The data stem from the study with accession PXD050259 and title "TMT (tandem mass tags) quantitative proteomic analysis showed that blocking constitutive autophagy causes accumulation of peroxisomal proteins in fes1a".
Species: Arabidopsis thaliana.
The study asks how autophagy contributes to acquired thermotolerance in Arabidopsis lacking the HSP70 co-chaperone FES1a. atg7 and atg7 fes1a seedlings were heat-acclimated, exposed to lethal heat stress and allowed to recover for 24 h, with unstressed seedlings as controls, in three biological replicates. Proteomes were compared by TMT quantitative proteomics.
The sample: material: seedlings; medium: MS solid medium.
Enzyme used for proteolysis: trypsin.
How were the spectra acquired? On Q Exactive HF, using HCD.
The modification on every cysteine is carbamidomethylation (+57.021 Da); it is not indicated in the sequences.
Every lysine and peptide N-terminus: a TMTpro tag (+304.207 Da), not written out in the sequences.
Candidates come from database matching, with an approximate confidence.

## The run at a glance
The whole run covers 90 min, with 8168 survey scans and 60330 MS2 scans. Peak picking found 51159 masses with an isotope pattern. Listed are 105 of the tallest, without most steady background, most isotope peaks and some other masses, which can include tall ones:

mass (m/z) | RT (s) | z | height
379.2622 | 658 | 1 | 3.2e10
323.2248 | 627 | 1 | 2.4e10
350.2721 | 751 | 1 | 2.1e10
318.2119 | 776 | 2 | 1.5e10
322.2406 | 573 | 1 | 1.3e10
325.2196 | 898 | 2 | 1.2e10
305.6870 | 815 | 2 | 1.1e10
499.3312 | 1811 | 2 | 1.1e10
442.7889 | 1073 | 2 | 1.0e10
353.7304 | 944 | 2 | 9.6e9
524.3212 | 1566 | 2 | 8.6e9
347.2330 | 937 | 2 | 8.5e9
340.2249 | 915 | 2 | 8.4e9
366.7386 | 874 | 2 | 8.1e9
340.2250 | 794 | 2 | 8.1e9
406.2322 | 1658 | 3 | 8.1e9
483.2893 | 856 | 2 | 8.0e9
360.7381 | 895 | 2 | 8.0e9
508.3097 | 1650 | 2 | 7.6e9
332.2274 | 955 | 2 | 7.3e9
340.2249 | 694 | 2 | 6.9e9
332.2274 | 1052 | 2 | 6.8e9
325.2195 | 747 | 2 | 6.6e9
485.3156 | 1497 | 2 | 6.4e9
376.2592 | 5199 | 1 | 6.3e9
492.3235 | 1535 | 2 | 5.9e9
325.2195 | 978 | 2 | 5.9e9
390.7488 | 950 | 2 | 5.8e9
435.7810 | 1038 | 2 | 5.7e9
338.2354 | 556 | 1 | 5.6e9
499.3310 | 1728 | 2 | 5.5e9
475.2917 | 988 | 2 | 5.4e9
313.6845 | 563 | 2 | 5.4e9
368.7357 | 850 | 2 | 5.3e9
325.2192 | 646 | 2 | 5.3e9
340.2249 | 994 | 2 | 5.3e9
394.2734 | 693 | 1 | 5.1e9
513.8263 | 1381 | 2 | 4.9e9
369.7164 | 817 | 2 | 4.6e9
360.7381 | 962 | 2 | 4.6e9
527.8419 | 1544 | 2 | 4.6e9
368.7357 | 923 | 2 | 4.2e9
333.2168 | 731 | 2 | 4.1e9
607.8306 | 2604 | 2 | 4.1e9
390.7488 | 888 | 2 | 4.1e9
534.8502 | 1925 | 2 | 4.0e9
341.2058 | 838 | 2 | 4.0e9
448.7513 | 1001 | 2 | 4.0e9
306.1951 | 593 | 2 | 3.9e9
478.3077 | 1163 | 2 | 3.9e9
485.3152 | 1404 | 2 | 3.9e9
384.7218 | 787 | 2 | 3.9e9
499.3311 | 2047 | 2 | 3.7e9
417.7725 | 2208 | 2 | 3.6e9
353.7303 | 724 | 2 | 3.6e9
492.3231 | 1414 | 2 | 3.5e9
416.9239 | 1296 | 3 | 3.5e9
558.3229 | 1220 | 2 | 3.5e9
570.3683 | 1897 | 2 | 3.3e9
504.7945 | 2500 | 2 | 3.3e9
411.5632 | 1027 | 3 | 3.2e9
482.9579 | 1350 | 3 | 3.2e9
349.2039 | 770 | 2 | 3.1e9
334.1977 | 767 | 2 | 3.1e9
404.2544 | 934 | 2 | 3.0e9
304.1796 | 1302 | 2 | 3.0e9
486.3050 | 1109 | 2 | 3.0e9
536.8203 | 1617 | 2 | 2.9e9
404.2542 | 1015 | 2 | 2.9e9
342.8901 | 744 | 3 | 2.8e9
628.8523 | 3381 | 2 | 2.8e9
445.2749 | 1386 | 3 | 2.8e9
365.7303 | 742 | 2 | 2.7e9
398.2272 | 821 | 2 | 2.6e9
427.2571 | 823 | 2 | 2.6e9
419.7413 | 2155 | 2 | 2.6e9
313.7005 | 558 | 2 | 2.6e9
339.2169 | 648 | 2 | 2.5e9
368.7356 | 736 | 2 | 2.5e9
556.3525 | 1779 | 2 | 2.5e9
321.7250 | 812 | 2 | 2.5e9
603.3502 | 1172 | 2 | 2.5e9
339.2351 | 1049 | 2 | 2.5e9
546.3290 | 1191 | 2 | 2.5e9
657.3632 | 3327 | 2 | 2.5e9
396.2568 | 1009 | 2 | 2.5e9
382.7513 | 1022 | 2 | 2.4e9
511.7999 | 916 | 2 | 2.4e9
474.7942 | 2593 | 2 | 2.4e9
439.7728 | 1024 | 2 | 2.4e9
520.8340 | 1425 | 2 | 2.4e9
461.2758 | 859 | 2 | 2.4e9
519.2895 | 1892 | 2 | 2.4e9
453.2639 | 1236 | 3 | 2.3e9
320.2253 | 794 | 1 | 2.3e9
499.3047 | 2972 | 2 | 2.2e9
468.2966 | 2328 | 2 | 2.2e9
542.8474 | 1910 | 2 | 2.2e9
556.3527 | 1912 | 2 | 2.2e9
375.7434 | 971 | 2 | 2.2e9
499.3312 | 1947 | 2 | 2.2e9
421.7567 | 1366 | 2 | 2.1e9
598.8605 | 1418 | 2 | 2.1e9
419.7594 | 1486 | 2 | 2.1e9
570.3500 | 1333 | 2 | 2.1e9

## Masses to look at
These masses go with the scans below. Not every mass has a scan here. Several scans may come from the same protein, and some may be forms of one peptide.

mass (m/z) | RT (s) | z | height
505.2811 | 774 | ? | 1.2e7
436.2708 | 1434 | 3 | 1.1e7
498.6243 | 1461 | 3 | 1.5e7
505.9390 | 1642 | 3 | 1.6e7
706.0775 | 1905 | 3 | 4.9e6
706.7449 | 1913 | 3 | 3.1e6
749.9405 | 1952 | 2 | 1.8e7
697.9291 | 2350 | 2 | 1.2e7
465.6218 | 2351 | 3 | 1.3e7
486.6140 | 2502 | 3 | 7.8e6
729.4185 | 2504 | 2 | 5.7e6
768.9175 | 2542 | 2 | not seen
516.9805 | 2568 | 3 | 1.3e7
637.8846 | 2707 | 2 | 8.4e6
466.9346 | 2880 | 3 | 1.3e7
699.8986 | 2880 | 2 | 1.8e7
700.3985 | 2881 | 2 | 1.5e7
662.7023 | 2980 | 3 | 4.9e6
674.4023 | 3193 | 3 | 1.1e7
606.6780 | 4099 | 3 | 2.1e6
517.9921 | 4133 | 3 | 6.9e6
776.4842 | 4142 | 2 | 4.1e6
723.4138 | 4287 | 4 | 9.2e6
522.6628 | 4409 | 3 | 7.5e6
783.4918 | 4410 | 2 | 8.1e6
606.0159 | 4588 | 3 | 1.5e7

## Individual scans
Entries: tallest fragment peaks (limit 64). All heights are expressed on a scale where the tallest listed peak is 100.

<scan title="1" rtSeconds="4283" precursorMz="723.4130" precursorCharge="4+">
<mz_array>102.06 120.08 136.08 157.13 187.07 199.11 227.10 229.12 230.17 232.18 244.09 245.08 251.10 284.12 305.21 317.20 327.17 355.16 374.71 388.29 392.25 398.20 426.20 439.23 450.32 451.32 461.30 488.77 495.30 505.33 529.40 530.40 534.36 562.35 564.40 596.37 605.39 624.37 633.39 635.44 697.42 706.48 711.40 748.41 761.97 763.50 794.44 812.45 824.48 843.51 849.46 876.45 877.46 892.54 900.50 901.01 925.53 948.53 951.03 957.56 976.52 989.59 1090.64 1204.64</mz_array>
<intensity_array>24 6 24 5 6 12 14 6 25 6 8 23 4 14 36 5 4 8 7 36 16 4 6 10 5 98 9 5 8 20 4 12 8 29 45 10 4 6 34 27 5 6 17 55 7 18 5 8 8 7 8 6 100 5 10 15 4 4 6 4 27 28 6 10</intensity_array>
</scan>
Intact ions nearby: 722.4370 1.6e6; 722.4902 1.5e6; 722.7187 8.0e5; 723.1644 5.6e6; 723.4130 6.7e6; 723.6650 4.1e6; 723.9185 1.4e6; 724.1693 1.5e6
Assigned peaks: 451.32 y1, 564.40 y2, 635.44 y3, 706.48 y4, 763.50 y5, 892.54 y6, 989.59 y7, 495.30 y7^2, 1090.64 y8, 761.97 y9^2, 843.51 y10^2, 901.01 y11^2, 957.56 y12^2, 392.25 b1, 505.33 b2, 562.35 b3, 633.39 b4, 748.41 b5, 877.46 b6, 976.52 b7, 1204.64 b9, 900.50 b11^2, 951.03 b12^2, 534.36 a3, 605.39 a4, 849.46 a6, 948.53 a7, 187.07 int AD, 199.11 int TP, 227.10 int PE, 229.12 int EV, 244.09 int GAD, 245.08 int DE, 284.12 int PEG, 355.16 int PEGA, 426.20 int PEGAA, 596.37 int YK, 697.42 int YKT, 711.40 int DYK, 812.45 int DYKT, 824.48 int LDYK, 102.06 imm(E), 136.08 imm(Y), 305.21 tag ion
Assignment: SLGADEVLDYKTPEGAALK via the M+1 peak, 99%

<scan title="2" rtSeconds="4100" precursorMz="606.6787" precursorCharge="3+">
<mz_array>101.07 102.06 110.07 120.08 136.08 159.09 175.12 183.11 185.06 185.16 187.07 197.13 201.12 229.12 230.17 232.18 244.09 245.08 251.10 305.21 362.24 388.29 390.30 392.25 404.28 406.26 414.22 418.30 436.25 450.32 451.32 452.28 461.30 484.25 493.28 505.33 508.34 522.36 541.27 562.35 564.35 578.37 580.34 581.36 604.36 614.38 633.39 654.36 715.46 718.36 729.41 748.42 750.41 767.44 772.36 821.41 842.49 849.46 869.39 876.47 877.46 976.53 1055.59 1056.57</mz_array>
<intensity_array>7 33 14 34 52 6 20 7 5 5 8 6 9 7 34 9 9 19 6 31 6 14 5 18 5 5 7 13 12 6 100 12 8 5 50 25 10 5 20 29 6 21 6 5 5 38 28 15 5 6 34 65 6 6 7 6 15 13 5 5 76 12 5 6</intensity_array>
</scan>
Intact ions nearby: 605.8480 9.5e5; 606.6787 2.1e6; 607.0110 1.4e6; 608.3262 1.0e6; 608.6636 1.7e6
Assigned peaks: 451.32 y1, 614.38 y2, 729.41 y3, 842.49 y4, 392.25 b1, 505.33 b2, 562.35 b3, 633.39 b4, 748.42 b5, 877.46 b6, 976.53 b7, 849.46 a6, 187.07 int AD, 201.12 int EV-CO, 229.12 int EV, 244.09 int GAD, 245.08 int DE, 102.06 imm(E), 136.08 imm(Y), 305.21 tag ion
Assignment: SLGADEVLDYK, 99%

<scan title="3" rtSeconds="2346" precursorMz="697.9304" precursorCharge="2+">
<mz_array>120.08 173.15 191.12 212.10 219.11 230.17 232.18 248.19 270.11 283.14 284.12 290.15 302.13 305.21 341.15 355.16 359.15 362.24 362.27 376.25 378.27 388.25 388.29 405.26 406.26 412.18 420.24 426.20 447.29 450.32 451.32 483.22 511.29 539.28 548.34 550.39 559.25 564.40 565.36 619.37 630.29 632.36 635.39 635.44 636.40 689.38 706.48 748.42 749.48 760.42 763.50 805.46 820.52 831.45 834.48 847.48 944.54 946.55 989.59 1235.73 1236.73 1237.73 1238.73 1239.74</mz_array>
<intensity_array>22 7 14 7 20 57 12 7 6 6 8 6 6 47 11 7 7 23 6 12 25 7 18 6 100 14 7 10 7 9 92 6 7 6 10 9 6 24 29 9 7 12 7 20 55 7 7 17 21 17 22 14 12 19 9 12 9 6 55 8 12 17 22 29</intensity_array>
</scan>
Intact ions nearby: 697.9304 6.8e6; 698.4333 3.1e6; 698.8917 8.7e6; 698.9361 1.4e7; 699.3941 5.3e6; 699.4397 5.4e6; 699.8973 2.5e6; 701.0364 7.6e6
Assigned peaks: 451.32 y1, 564.40 y2, 635.44 y3, 706.48 y4, 763.50 y5, 989.59 y7, 406.26 b1, 632.36 b3, 689.38 b4, 760.42 b5, 831.45 b6, 944.54 b7, 378.27 a1, 284.12 int PEG, 355.16 int PEGA, 426.20 int PEGAA, 539.28 int PEGAAL, 305.21 tag ion
Assignment: TPEGAALK, 99%

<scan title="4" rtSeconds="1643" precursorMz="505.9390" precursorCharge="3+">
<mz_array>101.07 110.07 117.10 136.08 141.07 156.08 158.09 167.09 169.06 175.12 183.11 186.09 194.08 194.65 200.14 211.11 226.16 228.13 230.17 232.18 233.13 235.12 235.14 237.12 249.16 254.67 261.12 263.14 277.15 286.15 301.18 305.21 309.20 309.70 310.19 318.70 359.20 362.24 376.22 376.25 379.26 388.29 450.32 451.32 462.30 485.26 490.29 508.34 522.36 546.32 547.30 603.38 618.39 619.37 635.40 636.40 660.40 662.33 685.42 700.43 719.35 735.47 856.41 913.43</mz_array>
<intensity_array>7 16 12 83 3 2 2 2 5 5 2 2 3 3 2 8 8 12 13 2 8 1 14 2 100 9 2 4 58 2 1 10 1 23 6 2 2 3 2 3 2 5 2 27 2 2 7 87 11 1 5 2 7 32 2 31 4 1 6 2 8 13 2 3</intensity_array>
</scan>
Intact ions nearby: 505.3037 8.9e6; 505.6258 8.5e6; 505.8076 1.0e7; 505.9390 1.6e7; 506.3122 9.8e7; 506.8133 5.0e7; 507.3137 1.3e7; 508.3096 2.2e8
Assigned peaks: 175.12 y1, 547.30 y4, 662.33 y5, 719.35 y6, 856.41 y7, 913.43 y8, 362.24 b1, 490.29 b2, 603.38 b3, 660.40 b4, 485.26 b7^2, 158.09 y1-NH3, 286.15 y2-NH3, 462.30 a2, 101.07 imm(Q), 110.07 imm(H), 305.21 tag ion
Assignment: GQLGHGDMIQR, 90%

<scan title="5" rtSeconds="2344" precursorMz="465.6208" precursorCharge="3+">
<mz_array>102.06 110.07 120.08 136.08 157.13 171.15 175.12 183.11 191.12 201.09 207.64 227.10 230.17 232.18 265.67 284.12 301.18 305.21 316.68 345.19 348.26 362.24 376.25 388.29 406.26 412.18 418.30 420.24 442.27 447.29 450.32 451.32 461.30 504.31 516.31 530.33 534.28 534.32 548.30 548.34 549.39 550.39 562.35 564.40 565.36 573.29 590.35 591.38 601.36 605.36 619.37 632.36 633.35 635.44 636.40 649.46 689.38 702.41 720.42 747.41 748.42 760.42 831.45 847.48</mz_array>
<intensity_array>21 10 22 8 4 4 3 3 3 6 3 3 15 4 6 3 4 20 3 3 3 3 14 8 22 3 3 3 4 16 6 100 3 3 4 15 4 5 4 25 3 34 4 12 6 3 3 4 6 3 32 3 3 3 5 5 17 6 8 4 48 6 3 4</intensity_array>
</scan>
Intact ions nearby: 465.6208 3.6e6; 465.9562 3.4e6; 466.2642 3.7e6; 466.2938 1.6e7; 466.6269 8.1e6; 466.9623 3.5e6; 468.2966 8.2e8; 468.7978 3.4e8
The same neutral mass as scan 3, in a different charge state and at about the same time. Recurring here: scan 3's b1, b3, b4, b5, b6, y1, y2 and y3.
Assigned peaks: 451.32 y1, 564.40 y2, 635.44 y3, 406.26 b1, 632.36 b3, 689.38 b4, 760.42 b5, 831.45 b6, 284.12 int PEG, 102.06 imm(E), 305.21 tag ion
Assignment: TPEGAALK, 99%

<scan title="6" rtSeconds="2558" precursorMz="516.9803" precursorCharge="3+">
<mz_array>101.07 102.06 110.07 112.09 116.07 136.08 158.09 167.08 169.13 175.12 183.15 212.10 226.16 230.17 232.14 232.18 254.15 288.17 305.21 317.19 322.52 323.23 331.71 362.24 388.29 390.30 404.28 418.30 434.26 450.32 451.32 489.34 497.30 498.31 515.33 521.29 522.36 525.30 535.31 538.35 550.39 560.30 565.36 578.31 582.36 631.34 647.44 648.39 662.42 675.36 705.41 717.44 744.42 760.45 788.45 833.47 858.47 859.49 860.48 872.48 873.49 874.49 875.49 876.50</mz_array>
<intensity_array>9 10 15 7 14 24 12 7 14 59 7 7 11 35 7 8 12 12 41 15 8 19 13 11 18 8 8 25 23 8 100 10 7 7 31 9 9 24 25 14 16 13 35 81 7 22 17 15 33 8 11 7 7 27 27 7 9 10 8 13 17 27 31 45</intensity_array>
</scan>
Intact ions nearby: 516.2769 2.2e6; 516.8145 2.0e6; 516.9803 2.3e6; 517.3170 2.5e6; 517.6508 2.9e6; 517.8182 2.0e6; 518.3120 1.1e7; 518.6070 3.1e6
Assigned peaks: 451.32 y1, 565.36 y2, 662.42 y3, 331.71 y3^2, 434.26 b1, 521.29 b2, 578.31 b3, 675.36 b4, 788.45 b5, 560.30 b3-H2O, 760.45 a5, 102.06 imm(E), 305.21 tag ion
Assignment: ESGPIVPNK, 99%
Probably co-isolated: ETLGQAPVK (3+), giving 535.31 b2, 550.39 y2, 647.44 y3, 648.39 b3, 705.41 b4, 833.47 b5

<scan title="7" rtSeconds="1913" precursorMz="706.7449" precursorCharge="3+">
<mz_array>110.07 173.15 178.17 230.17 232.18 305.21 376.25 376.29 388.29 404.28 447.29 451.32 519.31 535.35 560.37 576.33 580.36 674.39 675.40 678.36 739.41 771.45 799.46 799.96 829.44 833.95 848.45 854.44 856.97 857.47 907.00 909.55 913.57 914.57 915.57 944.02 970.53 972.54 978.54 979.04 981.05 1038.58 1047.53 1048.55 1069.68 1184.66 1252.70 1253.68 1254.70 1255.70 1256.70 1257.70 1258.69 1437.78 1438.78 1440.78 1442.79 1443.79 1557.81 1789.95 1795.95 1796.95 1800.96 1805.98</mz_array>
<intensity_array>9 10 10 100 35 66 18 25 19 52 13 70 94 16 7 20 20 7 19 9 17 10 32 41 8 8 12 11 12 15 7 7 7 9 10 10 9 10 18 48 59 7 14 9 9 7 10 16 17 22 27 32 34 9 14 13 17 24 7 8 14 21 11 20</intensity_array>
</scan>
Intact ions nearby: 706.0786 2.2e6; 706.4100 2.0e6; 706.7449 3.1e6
Assigned peaks: 451.32 y1, 580.36 y2, 1069.68 y4, 535.35 y4^2, 799.46 y10^2, 856.97 y11^2, 404.28 b1, 519.31 b2, 576.33 b3, 1047.53 b8, 848.45 y11-NH3^2, 829.44 b6-H2O, 376.29 a1, 305.21 tag ion, 799.96 y10^2 iso1, 857.47 y11^2 iso1
Assignment: VDGPSSAEGKEK via the M+2 peak, 99%

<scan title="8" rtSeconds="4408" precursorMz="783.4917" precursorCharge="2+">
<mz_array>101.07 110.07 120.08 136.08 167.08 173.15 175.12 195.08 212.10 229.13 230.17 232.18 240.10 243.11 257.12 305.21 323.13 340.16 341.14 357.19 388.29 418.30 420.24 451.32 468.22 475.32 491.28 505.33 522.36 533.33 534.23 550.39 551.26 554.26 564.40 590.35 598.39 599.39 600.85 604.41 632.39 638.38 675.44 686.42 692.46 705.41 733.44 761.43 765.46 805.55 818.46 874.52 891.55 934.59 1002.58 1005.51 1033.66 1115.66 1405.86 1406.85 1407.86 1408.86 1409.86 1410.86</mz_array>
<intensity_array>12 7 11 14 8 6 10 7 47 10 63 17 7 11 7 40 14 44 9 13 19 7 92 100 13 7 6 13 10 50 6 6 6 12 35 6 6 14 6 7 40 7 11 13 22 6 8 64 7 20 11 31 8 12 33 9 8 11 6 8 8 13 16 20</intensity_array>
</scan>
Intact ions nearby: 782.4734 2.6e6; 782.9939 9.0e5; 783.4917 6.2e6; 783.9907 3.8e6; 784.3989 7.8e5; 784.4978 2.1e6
Assigned peaks: 451.32 y1, 564.40 y2, 692.46 y3, 805.55 y4, 934.59 y5, 1033.66 y6, 420.24 b1, 533.33 b2, 632.39 b3, 761.43 b4, 874.52 b5, 1002.58 b6, 1115.66 b7, 675.44 y3-NH3, 505.33 a2, 733.44 a4, 101.07 imm(Q), 305.21 tag ion
Assignment: DIVELQLK, 99%

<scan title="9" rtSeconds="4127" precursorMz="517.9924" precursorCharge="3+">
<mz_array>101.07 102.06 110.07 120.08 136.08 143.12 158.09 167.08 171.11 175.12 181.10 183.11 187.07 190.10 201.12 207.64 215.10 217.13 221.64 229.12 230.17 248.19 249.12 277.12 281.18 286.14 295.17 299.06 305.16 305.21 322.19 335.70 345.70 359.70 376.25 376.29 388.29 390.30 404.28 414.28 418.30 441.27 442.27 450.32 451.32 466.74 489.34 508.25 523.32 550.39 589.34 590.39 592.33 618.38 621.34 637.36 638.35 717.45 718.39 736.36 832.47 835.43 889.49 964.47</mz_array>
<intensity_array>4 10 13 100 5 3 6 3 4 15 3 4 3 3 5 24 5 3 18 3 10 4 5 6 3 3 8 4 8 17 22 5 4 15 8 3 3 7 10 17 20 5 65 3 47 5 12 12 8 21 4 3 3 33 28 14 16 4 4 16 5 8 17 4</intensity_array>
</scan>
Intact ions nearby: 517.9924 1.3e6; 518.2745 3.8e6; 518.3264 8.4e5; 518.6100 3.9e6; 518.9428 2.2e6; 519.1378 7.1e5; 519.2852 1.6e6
Assigned peaks: 451.32 y1, 550.39 y2, 418.30 b1, 489.34 b2, 618.38 b3, 717.45 b4, 832.47 b5, 889.49 b6, 390.30 a1, 590.39 a3, 286.14 int DGL, 102.06 imm(E), 305.21 tag ion
Assignment: IAEVDGLVK, 99%
Probably co-isolated: HFEVDLGEFR (3+), giving 175.12 y1, 322.19 y2, 508.25 y4, 589.34 b2, 621.34 y5, 718.39 b3, 736.36 y6, 835.43 y7, 964.47 y8

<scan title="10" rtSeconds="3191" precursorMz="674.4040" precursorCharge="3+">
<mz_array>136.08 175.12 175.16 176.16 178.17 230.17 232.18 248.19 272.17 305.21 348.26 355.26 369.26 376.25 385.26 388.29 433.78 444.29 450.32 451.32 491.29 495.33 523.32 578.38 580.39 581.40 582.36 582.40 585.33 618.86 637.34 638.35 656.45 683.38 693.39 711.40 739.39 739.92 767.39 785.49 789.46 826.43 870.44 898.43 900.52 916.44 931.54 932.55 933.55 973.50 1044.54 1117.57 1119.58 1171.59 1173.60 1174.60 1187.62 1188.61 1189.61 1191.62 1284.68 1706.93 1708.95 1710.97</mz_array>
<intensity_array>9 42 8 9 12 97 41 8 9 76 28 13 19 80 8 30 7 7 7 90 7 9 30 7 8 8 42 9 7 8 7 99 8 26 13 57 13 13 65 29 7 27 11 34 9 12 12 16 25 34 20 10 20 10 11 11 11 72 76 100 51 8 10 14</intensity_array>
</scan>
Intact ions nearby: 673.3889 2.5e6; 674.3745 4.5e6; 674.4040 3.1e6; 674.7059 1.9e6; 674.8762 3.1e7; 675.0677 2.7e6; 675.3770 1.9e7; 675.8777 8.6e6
Assigned peaks: 175.12 y1, 444.29 y4, 656.45 y6, 785.49 y7, 900.52 y8, 1284.68 y12, 369.26 b1^2, 618.86 b6^2, 683.38 b7^2, 739.92 b8^2, 789.46 b9^2, 305.21 tag ion
Assignment: KPSAEDEIVVAVR, 90%

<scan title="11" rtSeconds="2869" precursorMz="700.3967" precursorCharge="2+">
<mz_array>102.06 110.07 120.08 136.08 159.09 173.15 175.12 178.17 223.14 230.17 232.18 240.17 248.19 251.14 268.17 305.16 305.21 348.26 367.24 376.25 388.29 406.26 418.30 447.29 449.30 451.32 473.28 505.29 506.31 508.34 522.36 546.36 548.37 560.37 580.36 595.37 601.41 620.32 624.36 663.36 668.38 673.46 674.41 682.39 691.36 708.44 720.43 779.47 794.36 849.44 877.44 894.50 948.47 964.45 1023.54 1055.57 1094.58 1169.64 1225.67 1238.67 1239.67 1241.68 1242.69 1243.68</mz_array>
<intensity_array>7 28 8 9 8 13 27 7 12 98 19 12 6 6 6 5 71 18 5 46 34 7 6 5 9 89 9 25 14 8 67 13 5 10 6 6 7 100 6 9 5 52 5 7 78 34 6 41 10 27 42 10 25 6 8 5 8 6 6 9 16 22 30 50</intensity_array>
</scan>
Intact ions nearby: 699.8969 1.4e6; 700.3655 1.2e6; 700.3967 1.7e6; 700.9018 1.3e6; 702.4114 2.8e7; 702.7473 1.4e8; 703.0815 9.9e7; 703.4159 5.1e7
Assigned peaks: 451.32 y1, 522.36 y2, 708.44 y3, 779.47 y4, 894.50 y5, 1023.54 y6, 376.25 b1, 505.29 b2, 620.32 b3, 691.36 b4, 877.44 b5, 948.47 b6, 348.26 a1, 663.36 a4, 849.44 a5, 102.06 imm(E), 159.09 imm(W), 305.21 tag ion
Assignment: AEDAWAK via the M+1 peak, 99%

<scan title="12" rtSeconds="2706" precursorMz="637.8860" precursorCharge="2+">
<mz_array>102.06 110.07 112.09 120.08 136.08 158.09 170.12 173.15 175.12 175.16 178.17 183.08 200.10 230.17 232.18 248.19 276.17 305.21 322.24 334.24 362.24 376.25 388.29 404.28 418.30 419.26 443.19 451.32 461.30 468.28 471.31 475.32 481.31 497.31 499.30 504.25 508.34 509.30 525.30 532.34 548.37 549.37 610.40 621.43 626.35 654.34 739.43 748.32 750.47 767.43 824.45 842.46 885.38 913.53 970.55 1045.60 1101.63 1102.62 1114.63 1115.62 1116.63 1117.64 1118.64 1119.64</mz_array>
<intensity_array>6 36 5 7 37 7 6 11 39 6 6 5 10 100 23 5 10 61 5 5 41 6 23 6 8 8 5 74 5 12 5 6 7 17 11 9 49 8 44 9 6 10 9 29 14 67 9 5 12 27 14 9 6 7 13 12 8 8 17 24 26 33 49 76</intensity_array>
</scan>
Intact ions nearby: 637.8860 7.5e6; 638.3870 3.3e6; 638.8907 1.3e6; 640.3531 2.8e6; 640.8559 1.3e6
Assigned peaks: no assignments
Assignment: no peptide assigned

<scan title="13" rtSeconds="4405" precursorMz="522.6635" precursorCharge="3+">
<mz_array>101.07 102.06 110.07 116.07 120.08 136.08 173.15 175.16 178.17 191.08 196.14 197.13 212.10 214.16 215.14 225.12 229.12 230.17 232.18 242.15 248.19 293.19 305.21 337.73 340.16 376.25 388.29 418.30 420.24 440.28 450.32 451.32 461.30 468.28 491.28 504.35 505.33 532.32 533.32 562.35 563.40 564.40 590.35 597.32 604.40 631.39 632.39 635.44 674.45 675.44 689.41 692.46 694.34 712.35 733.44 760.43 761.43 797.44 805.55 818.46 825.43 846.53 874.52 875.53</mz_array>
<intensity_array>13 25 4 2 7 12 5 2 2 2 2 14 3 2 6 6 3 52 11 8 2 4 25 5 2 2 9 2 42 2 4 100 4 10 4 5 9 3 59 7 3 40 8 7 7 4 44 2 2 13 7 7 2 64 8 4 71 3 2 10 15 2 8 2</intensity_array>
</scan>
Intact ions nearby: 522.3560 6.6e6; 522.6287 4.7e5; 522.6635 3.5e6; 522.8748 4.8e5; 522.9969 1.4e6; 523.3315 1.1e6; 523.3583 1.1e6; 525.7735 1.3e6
Same neutral mass as scan 8, at another charge and at about the same time. Shared peaks include that scan's b1, b2, b3, b4, b5, y1, y2 and y3.
Assigned peaks: 451.32 y1, 564.40 y2, 692.46 y3, 420.24 b1, 533.32 b2, 632.39 b3, 761.43 b4, 874.52 b5, 674.45 y3-H2O, 675.44 y3-NH3, 505.33 a2, 604.40 a3, 733.44 a4, 214.16 int LQ-CO, 229.12 int VE, 242.15 int LQ, 101.07 imm(Q), 102.06 imm(E), 305.21 tag ion
Assignment: DIVELQLK, 99%

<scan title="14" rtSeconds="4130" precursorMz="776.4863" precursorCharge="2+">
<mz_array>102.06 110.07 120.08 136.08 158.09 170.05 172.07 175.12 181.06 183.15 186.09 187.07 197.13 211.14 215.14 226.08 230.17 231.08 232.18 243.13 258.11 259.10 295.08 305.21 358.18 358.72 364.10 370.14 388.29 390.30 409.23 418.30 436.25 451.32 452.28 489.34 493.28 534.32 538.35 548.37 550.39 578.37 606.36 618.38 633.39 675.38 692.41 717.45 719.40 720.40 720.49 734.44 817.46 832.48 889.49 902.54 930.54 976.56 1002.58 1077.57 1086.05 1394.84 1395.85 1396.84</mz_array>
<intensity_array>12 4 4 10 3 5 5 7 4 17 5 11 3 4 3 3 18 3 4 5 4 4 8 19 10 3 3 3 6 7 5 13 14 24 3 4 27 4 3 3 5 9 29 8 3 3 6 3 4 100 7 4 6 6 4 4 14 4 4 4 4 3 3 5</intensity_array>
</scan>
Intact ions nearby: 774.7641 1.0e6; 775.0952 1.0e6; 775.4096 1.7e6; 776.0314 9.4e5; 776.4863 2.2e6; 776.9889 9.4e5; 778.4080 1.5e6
Same neutral mass as scan 9, at another charge and at about the same time. Recurring here: that scan's b1, b2, b3, b4, b5, b6, y1 and y2.
Assigned peaks: 451.32 y1, 550.39 y2, 720.49 y4, 418.30 b1, 489.34 b2, 618.38 b3, 717.45 b4, 832.48 b5, 889.49 b6, 1002.58 b7, 390.30 a1, 102.06 imm(E), 305.21 tag ion
Assignment: IAEVDGLVK, 99%

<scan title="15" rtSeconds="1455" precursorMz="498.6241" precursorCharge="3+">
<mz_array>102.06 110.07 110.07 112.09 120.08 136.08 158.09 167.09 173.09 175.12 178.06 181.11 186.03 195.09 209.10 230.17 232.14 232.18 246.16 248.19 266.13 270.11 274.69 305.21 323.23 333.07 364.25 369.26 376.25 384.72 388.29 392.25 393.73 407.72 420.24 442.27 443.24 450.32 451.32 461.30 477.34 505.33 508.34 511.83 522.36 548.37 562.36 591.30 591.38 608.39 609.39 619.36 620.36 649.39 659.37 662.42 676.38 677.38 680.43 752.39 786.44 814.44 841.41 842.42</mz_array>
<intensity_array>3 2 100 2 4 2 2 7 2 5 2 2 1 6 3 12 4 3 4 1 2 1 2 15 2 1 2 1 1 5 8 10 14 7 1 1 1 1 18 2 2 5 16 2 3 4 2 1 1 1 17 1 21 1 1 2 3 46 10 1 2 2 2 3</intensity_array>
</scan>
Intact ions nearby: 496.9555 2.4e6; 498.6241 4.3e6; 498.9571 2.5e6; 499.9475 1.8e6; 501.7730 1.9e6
Assigned peaks: 451.32 y1, 508.34 y2, 609.39 y3, 680.43 y4, 392.25 b1, 505.33 b2, 620.36 b3, 677.38 b4, 814.44 b5, 407.72 b5^2, 443.24 b6^2, 591.38 y3-H2O, 662.42 y4-H2O, 659.37 b4-H2O, 364.25 a1, 477.34 a2, 649.39 a4, 786.44 a5, 167.09 int GH-CO, 173.09 int AT, 181.11 int HA-CO, 195.09 int GH, 209.10 int HA, 266.13 int GHA, 110.07 imm(H), 305.21 tag ion
Assignment: SIDGHATGK, 99%

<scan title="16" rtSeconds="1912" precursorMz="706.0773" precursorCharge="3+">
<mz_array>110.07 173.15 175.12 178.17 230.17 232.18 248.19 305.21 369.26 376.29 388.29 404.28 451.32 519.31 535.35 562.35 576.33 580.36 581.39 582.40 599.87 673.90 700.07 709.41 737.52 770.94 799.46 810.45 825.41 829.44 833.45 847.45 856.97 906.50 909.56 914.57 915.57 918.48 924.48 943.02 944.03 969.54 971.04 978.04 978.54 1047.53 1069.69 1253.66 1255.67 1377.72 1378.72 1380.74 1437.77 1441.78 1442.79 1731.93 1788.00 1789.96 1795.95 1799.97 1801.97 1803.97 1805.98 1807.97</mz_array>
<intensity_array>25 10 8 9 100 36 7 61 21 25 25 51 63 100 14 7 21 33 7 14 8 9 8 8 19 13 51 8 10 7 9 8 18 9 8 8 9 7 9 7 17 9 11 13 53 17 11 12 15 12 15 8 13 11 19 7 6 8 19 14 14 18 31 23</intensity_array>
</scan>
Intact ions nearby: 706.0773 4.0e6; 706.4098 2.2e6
Assigned peaks: 451.32 y1, 580.36 y2, 1069.69 y4, 535.35 y4^2, 599.87 y5^2, 770.94 y9^2, 799.46 y10^2, 856.97 y11^2, 404.28 b1, 519.31 b2, 576.33 b3, 847.45 b6, 918.48 b7, 1047.53 b8, 833.45 b11^2, 562.35 y2-H2O, 829.44 b6-H2O, 376.29 a1, 700.07 parent-H2O^3, 305.21 tag ion
Assignment: VDGPSSAEGKEK, 99%

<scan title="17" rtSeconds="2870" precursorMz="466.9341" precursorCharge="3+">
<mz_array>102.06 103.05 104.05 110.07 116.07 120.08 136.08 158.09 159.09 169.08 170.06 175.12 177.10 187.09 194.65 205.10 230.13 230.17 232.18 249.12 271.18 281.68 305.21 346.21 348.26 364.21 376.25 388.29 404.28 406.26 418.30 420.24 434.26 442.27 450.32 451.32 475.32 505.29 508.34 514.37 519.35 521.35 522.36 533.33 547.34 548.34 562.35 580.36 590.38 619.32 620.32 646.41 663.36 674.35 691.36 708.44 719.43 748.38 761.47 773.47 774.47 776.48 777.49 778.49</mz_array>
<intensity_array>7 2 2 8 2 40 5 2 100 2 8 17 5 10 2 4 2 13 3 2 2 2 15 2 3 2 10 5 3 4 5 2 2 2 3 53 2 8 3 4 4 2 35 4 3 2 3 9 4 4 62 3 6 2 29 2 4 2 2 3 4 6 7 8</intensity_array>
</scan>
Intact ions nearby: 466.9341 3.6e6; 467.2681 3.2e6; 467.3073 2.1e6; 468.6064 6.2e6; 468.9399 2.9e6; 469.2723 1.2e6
Assigned peaks: 451.32 y1, 522.36 y2, 708.44 y3, 376.25 b1, 505.29 b2, 620.32 b3, 691.36 b4, 346.21 y3-NH3^2, 761.47 y4-H2O, 348.26 a1, 663.36 a4, 102.06 imm(E), 159.09 imm(W), 305.21 tag ion
Assignment: AEDAWAK, 98%

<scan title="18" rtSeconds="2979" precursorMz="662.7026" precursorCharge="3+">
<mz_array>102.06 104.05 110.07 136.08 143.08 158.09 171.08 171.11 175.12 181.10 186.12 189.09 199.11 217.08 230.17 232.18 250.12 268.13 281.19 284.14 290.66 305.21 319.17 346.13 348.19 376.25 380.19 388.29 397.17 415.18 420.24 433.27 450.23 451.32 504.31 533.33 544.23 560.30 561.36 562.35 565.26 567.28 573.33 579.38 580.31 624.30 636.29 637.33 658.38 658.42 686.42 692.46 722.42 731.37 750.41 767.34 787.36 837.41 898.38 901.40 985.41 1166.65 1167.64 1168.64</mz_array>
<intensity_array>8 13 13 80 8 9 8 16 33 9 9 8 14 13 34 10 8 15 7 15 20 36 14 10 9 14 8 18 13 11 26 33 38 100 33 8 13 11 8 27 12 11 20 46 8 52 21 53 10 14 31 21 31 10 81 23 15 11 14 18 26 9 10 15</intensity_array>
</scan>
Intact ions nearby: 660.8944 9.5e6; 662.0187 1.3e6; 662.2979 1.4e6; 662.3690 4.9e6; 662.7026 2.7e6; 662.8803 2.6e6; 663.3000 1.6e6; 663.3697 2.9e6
Assigned peaks: 451.32 y1, 579.38 y2, 692.46 y3, 433.27 b1, 580.31 b2, 637.33 b3, 750.41 b4, 561.36 y2-H2O, 562.35 y2-NH3, 573.33 b3-CH4SO, 686.42 b4-CH4SO, 722.42 a4, 346.13 int SEE, 415.18 int PTSE, 544.23 int PTSEE, 102.06 imm(E), 104.05 imm(M), 305.21 tag ion
Assignment: QM[Oxidation]GLPTSEELQK via the M+1 peak, 99%

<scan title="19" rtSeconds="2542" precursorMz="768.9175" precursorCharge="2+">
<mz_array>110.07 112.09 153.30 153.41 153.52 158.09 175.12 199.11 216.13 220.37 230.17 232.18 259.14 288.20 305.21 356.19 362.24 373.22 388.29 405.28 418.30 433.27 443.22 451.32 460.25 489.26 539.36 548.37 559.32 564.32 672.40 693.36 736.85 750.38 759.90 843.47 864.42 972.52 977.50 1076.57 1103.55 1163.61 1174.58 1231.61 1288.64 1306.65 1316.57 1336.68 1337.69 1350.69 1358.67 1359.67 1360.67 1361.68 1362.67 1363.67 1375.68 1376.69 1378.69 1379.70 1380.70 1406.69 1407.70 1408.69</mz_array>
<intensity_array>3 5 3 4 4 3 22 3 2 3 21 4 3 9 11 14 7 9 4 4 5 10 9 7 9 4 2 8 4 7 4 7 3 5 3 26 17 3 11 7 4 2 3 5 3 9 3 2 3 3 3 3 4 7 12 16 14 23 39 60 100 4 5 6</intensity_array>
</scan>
Assigned peaks: 175.12 y1, 373.22 y3, 460.25 y4, 559.32 y5, 672.40 y6, 843.47 y8, 972.52 y9, 1103.55 y10, 1174.58 y11, 362.24 b1, 433.27 b2, 564.32 b3, 693.36 b4, 750.38 b5, 864.42 b6, 977.50 b7, 1076.57 b8, 1163.61 b9, 158.09 y1-NH3, 259.14 y2-NH3, 356.19 y3-NH3, 443.22 y4-NH3, 405.28 a2, 759.90 parent-NH3^2, 112.09 imm(R-NH3), 305.21 tag ion
Assignment: GAMEGNLVSPTR via the M+1 peak, 99%

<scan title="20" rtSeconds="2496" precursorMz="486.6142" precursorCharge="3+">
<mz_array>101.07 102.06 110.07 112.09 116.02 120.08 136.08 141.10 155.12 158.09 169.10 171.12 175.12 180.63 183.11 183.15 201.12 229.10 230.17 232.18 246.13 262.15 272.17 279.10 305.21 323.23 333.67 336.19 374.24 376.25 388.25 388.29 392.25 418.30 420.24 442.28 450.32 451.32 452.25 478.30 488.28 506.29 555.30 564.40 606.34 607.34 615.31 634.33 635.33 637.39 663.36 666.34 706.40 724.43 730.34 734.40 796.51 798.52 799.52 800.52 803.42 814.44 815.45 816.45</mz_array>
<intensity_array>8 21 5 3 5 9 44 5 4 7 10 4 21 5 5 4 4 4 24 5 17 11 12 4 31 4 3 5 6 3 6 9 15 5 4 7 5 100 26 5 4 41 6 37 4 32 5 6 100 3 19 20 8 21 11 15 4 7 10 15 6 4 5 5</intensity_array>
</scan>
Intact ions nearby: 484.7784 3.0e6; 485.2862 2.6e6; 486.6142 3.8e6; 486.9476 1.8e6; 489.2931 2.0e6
Assigned peaks: 451.32 y1, 564.40 y2, 724.43 y3, 392.25 b1, 506.29 b2, 635.33 b3, 734.40 b4, 488.28 b2-H2O, 478.30 a2, 607.34 a3, 706.40 a4, 102.06 imm(E), 305.21 tag ion
Assignment: SNEVCLK, 98%

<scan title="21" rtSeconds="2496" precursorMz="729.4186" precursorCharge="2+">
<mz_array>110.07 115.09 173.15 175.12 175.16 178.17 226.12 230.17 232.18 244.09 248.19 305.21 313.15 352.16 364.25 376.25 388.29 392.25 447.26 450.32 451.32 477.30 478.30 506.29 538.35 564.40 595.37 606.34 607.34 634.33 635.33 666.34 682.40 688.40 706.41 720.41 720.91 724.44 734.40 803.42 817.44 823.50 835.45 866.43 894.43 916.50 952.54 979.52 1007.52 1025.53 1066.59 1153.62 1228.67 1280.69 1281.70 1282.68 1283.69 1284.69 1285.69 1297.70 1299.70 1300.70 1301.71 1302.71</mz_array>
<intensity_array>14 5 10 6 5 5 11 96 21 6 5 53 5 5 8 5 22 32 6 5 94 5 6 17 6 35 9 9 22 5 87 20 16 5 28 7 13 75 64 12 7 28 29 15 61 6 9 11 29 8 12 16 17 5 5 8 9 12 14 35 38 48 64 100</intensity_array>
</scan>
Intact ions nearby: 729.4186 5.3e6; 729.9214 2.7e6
Same neutral mass as scan 20, in a different charge state and at about the same time. Recurring here: scan 20's b1, b2, b3, b4, y1, y2 and y3.
Assigned peaks: 451.32 y1, 564.40 y2, 724.44 y3, 823.50 y4, 952.54 y5, 1066.59 y6, 392.25 b1, 506.29 b2, 635.33 b3, 734.40 b4, 894.43 b5, 1007.52 b6, 364.25 a1, 478.30 a2, 607.34 a3, 706.41 a4, 866.43 a5, 979.52 a6, 720.41 parent-H2O^2, 720.91 parent-NH3^2, 244.09 int NE, 305.21 tag ion
Assignment: SNEVCLK, 99%

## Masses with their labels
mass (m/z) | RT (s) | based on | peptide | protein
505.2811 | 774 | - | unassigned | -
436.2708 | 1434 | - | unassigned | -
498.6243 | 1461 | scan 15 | SIDGHATGK | CEQORH
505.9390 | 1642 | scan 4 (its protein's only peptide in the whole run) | GQLGHGDMIQR | Regulator of chromosome condensation (RCC1) family protein (F4HQZ1) (rests on one peptide)
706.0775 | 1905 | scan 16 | VDGPSSAEGKEK | BCCP1
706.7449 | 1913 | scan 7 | VDGPSSAEGKEK via the M+2 peak | BCCP1
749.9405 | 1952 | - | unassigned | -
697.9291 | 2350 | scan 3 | TPEGAALK | CEQORH
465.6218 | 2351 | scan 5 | TPEGAALK | CEQORH
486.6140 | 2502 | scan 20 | SNEVCLK | CEQORH
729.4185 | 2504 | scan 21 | SNEVCLK | CEQORH
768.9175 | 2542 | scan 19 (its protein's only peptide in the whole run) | GAMEGNLVSPTR via the M+1 peak | Regulator of chromosome condensation (RCC1) family protein (F4HQZ1) (rests on one peptide)
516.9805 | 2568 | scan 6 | ESGPIVPNK | BOB1 (or a close relative)
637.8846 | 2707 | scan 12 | unassigned | -
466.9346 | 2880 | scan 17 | AEDAWAK | CEQORH
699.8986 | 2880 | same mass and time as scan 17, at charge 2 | AEDAWAK | CEQORH
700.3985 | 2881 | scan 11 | AEDAWAK via the M+1 peak | CEQORH
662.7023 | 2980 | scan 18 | QM[Oxidation]GLPTSEELQK via the M+1 peak | BOB1
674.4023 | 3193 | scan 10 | KPSAEDEIVVAVR | BOB1
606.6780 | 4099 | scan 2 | SLGADEVLDYK | CEQORH
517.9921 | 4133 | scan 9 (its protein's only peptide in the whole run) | IAEVDGLVK | hypothetical protein (A0A7G2FCF7) (rests on one peptide)
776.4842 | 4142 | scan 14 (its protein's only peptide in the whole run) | IAEVDGLVK | hypothetical protein (A0A7G2FCF7) (rests on one peptide)
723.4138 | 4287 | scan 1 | SLGADEVLDYKTPEGAALK via the M+1 peak | CEQORH
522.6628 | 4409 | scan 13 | DIVELQLK | BCCP1
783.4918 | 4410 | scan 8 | DIVELQLK | BCCP1
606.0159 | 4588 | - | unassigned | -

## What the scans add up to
- Scans 1, 2, 3, 5, 11, 15, 17, 20 and 21: 6 peptides of Chloroplast envelope quinone oxidoreductase homolog (CEQORH, Q9SV68). These scans cover residues 33-39, 197-215 and 309-324 of its 329 residues.
- Scans 4 and 19: 2 peptides of Regulator of chromosome condensation (RCC1) family protein (At1g19880, F4HQZ1). These scans cover residues 38-49 and 88-98 of its 538 residues.
- Scans 6, 10 and 18: 3 peptides of Protein BOBBER 1 (BOB1, Q9LV09). These scans cover residues 50-62, 130-138 and 271-282 of its 304 residues. 1 of the peptides could also come from a close relative.
- Scans 7, 8, 13 and 16: 2 peptides of Biotin carboxyl carrier protein of acetyl-CoA carboxylase 1, chloroplastic (BCCP1, Q42533). These scans cover residues 78-89 and 126-133 of its 280 residues.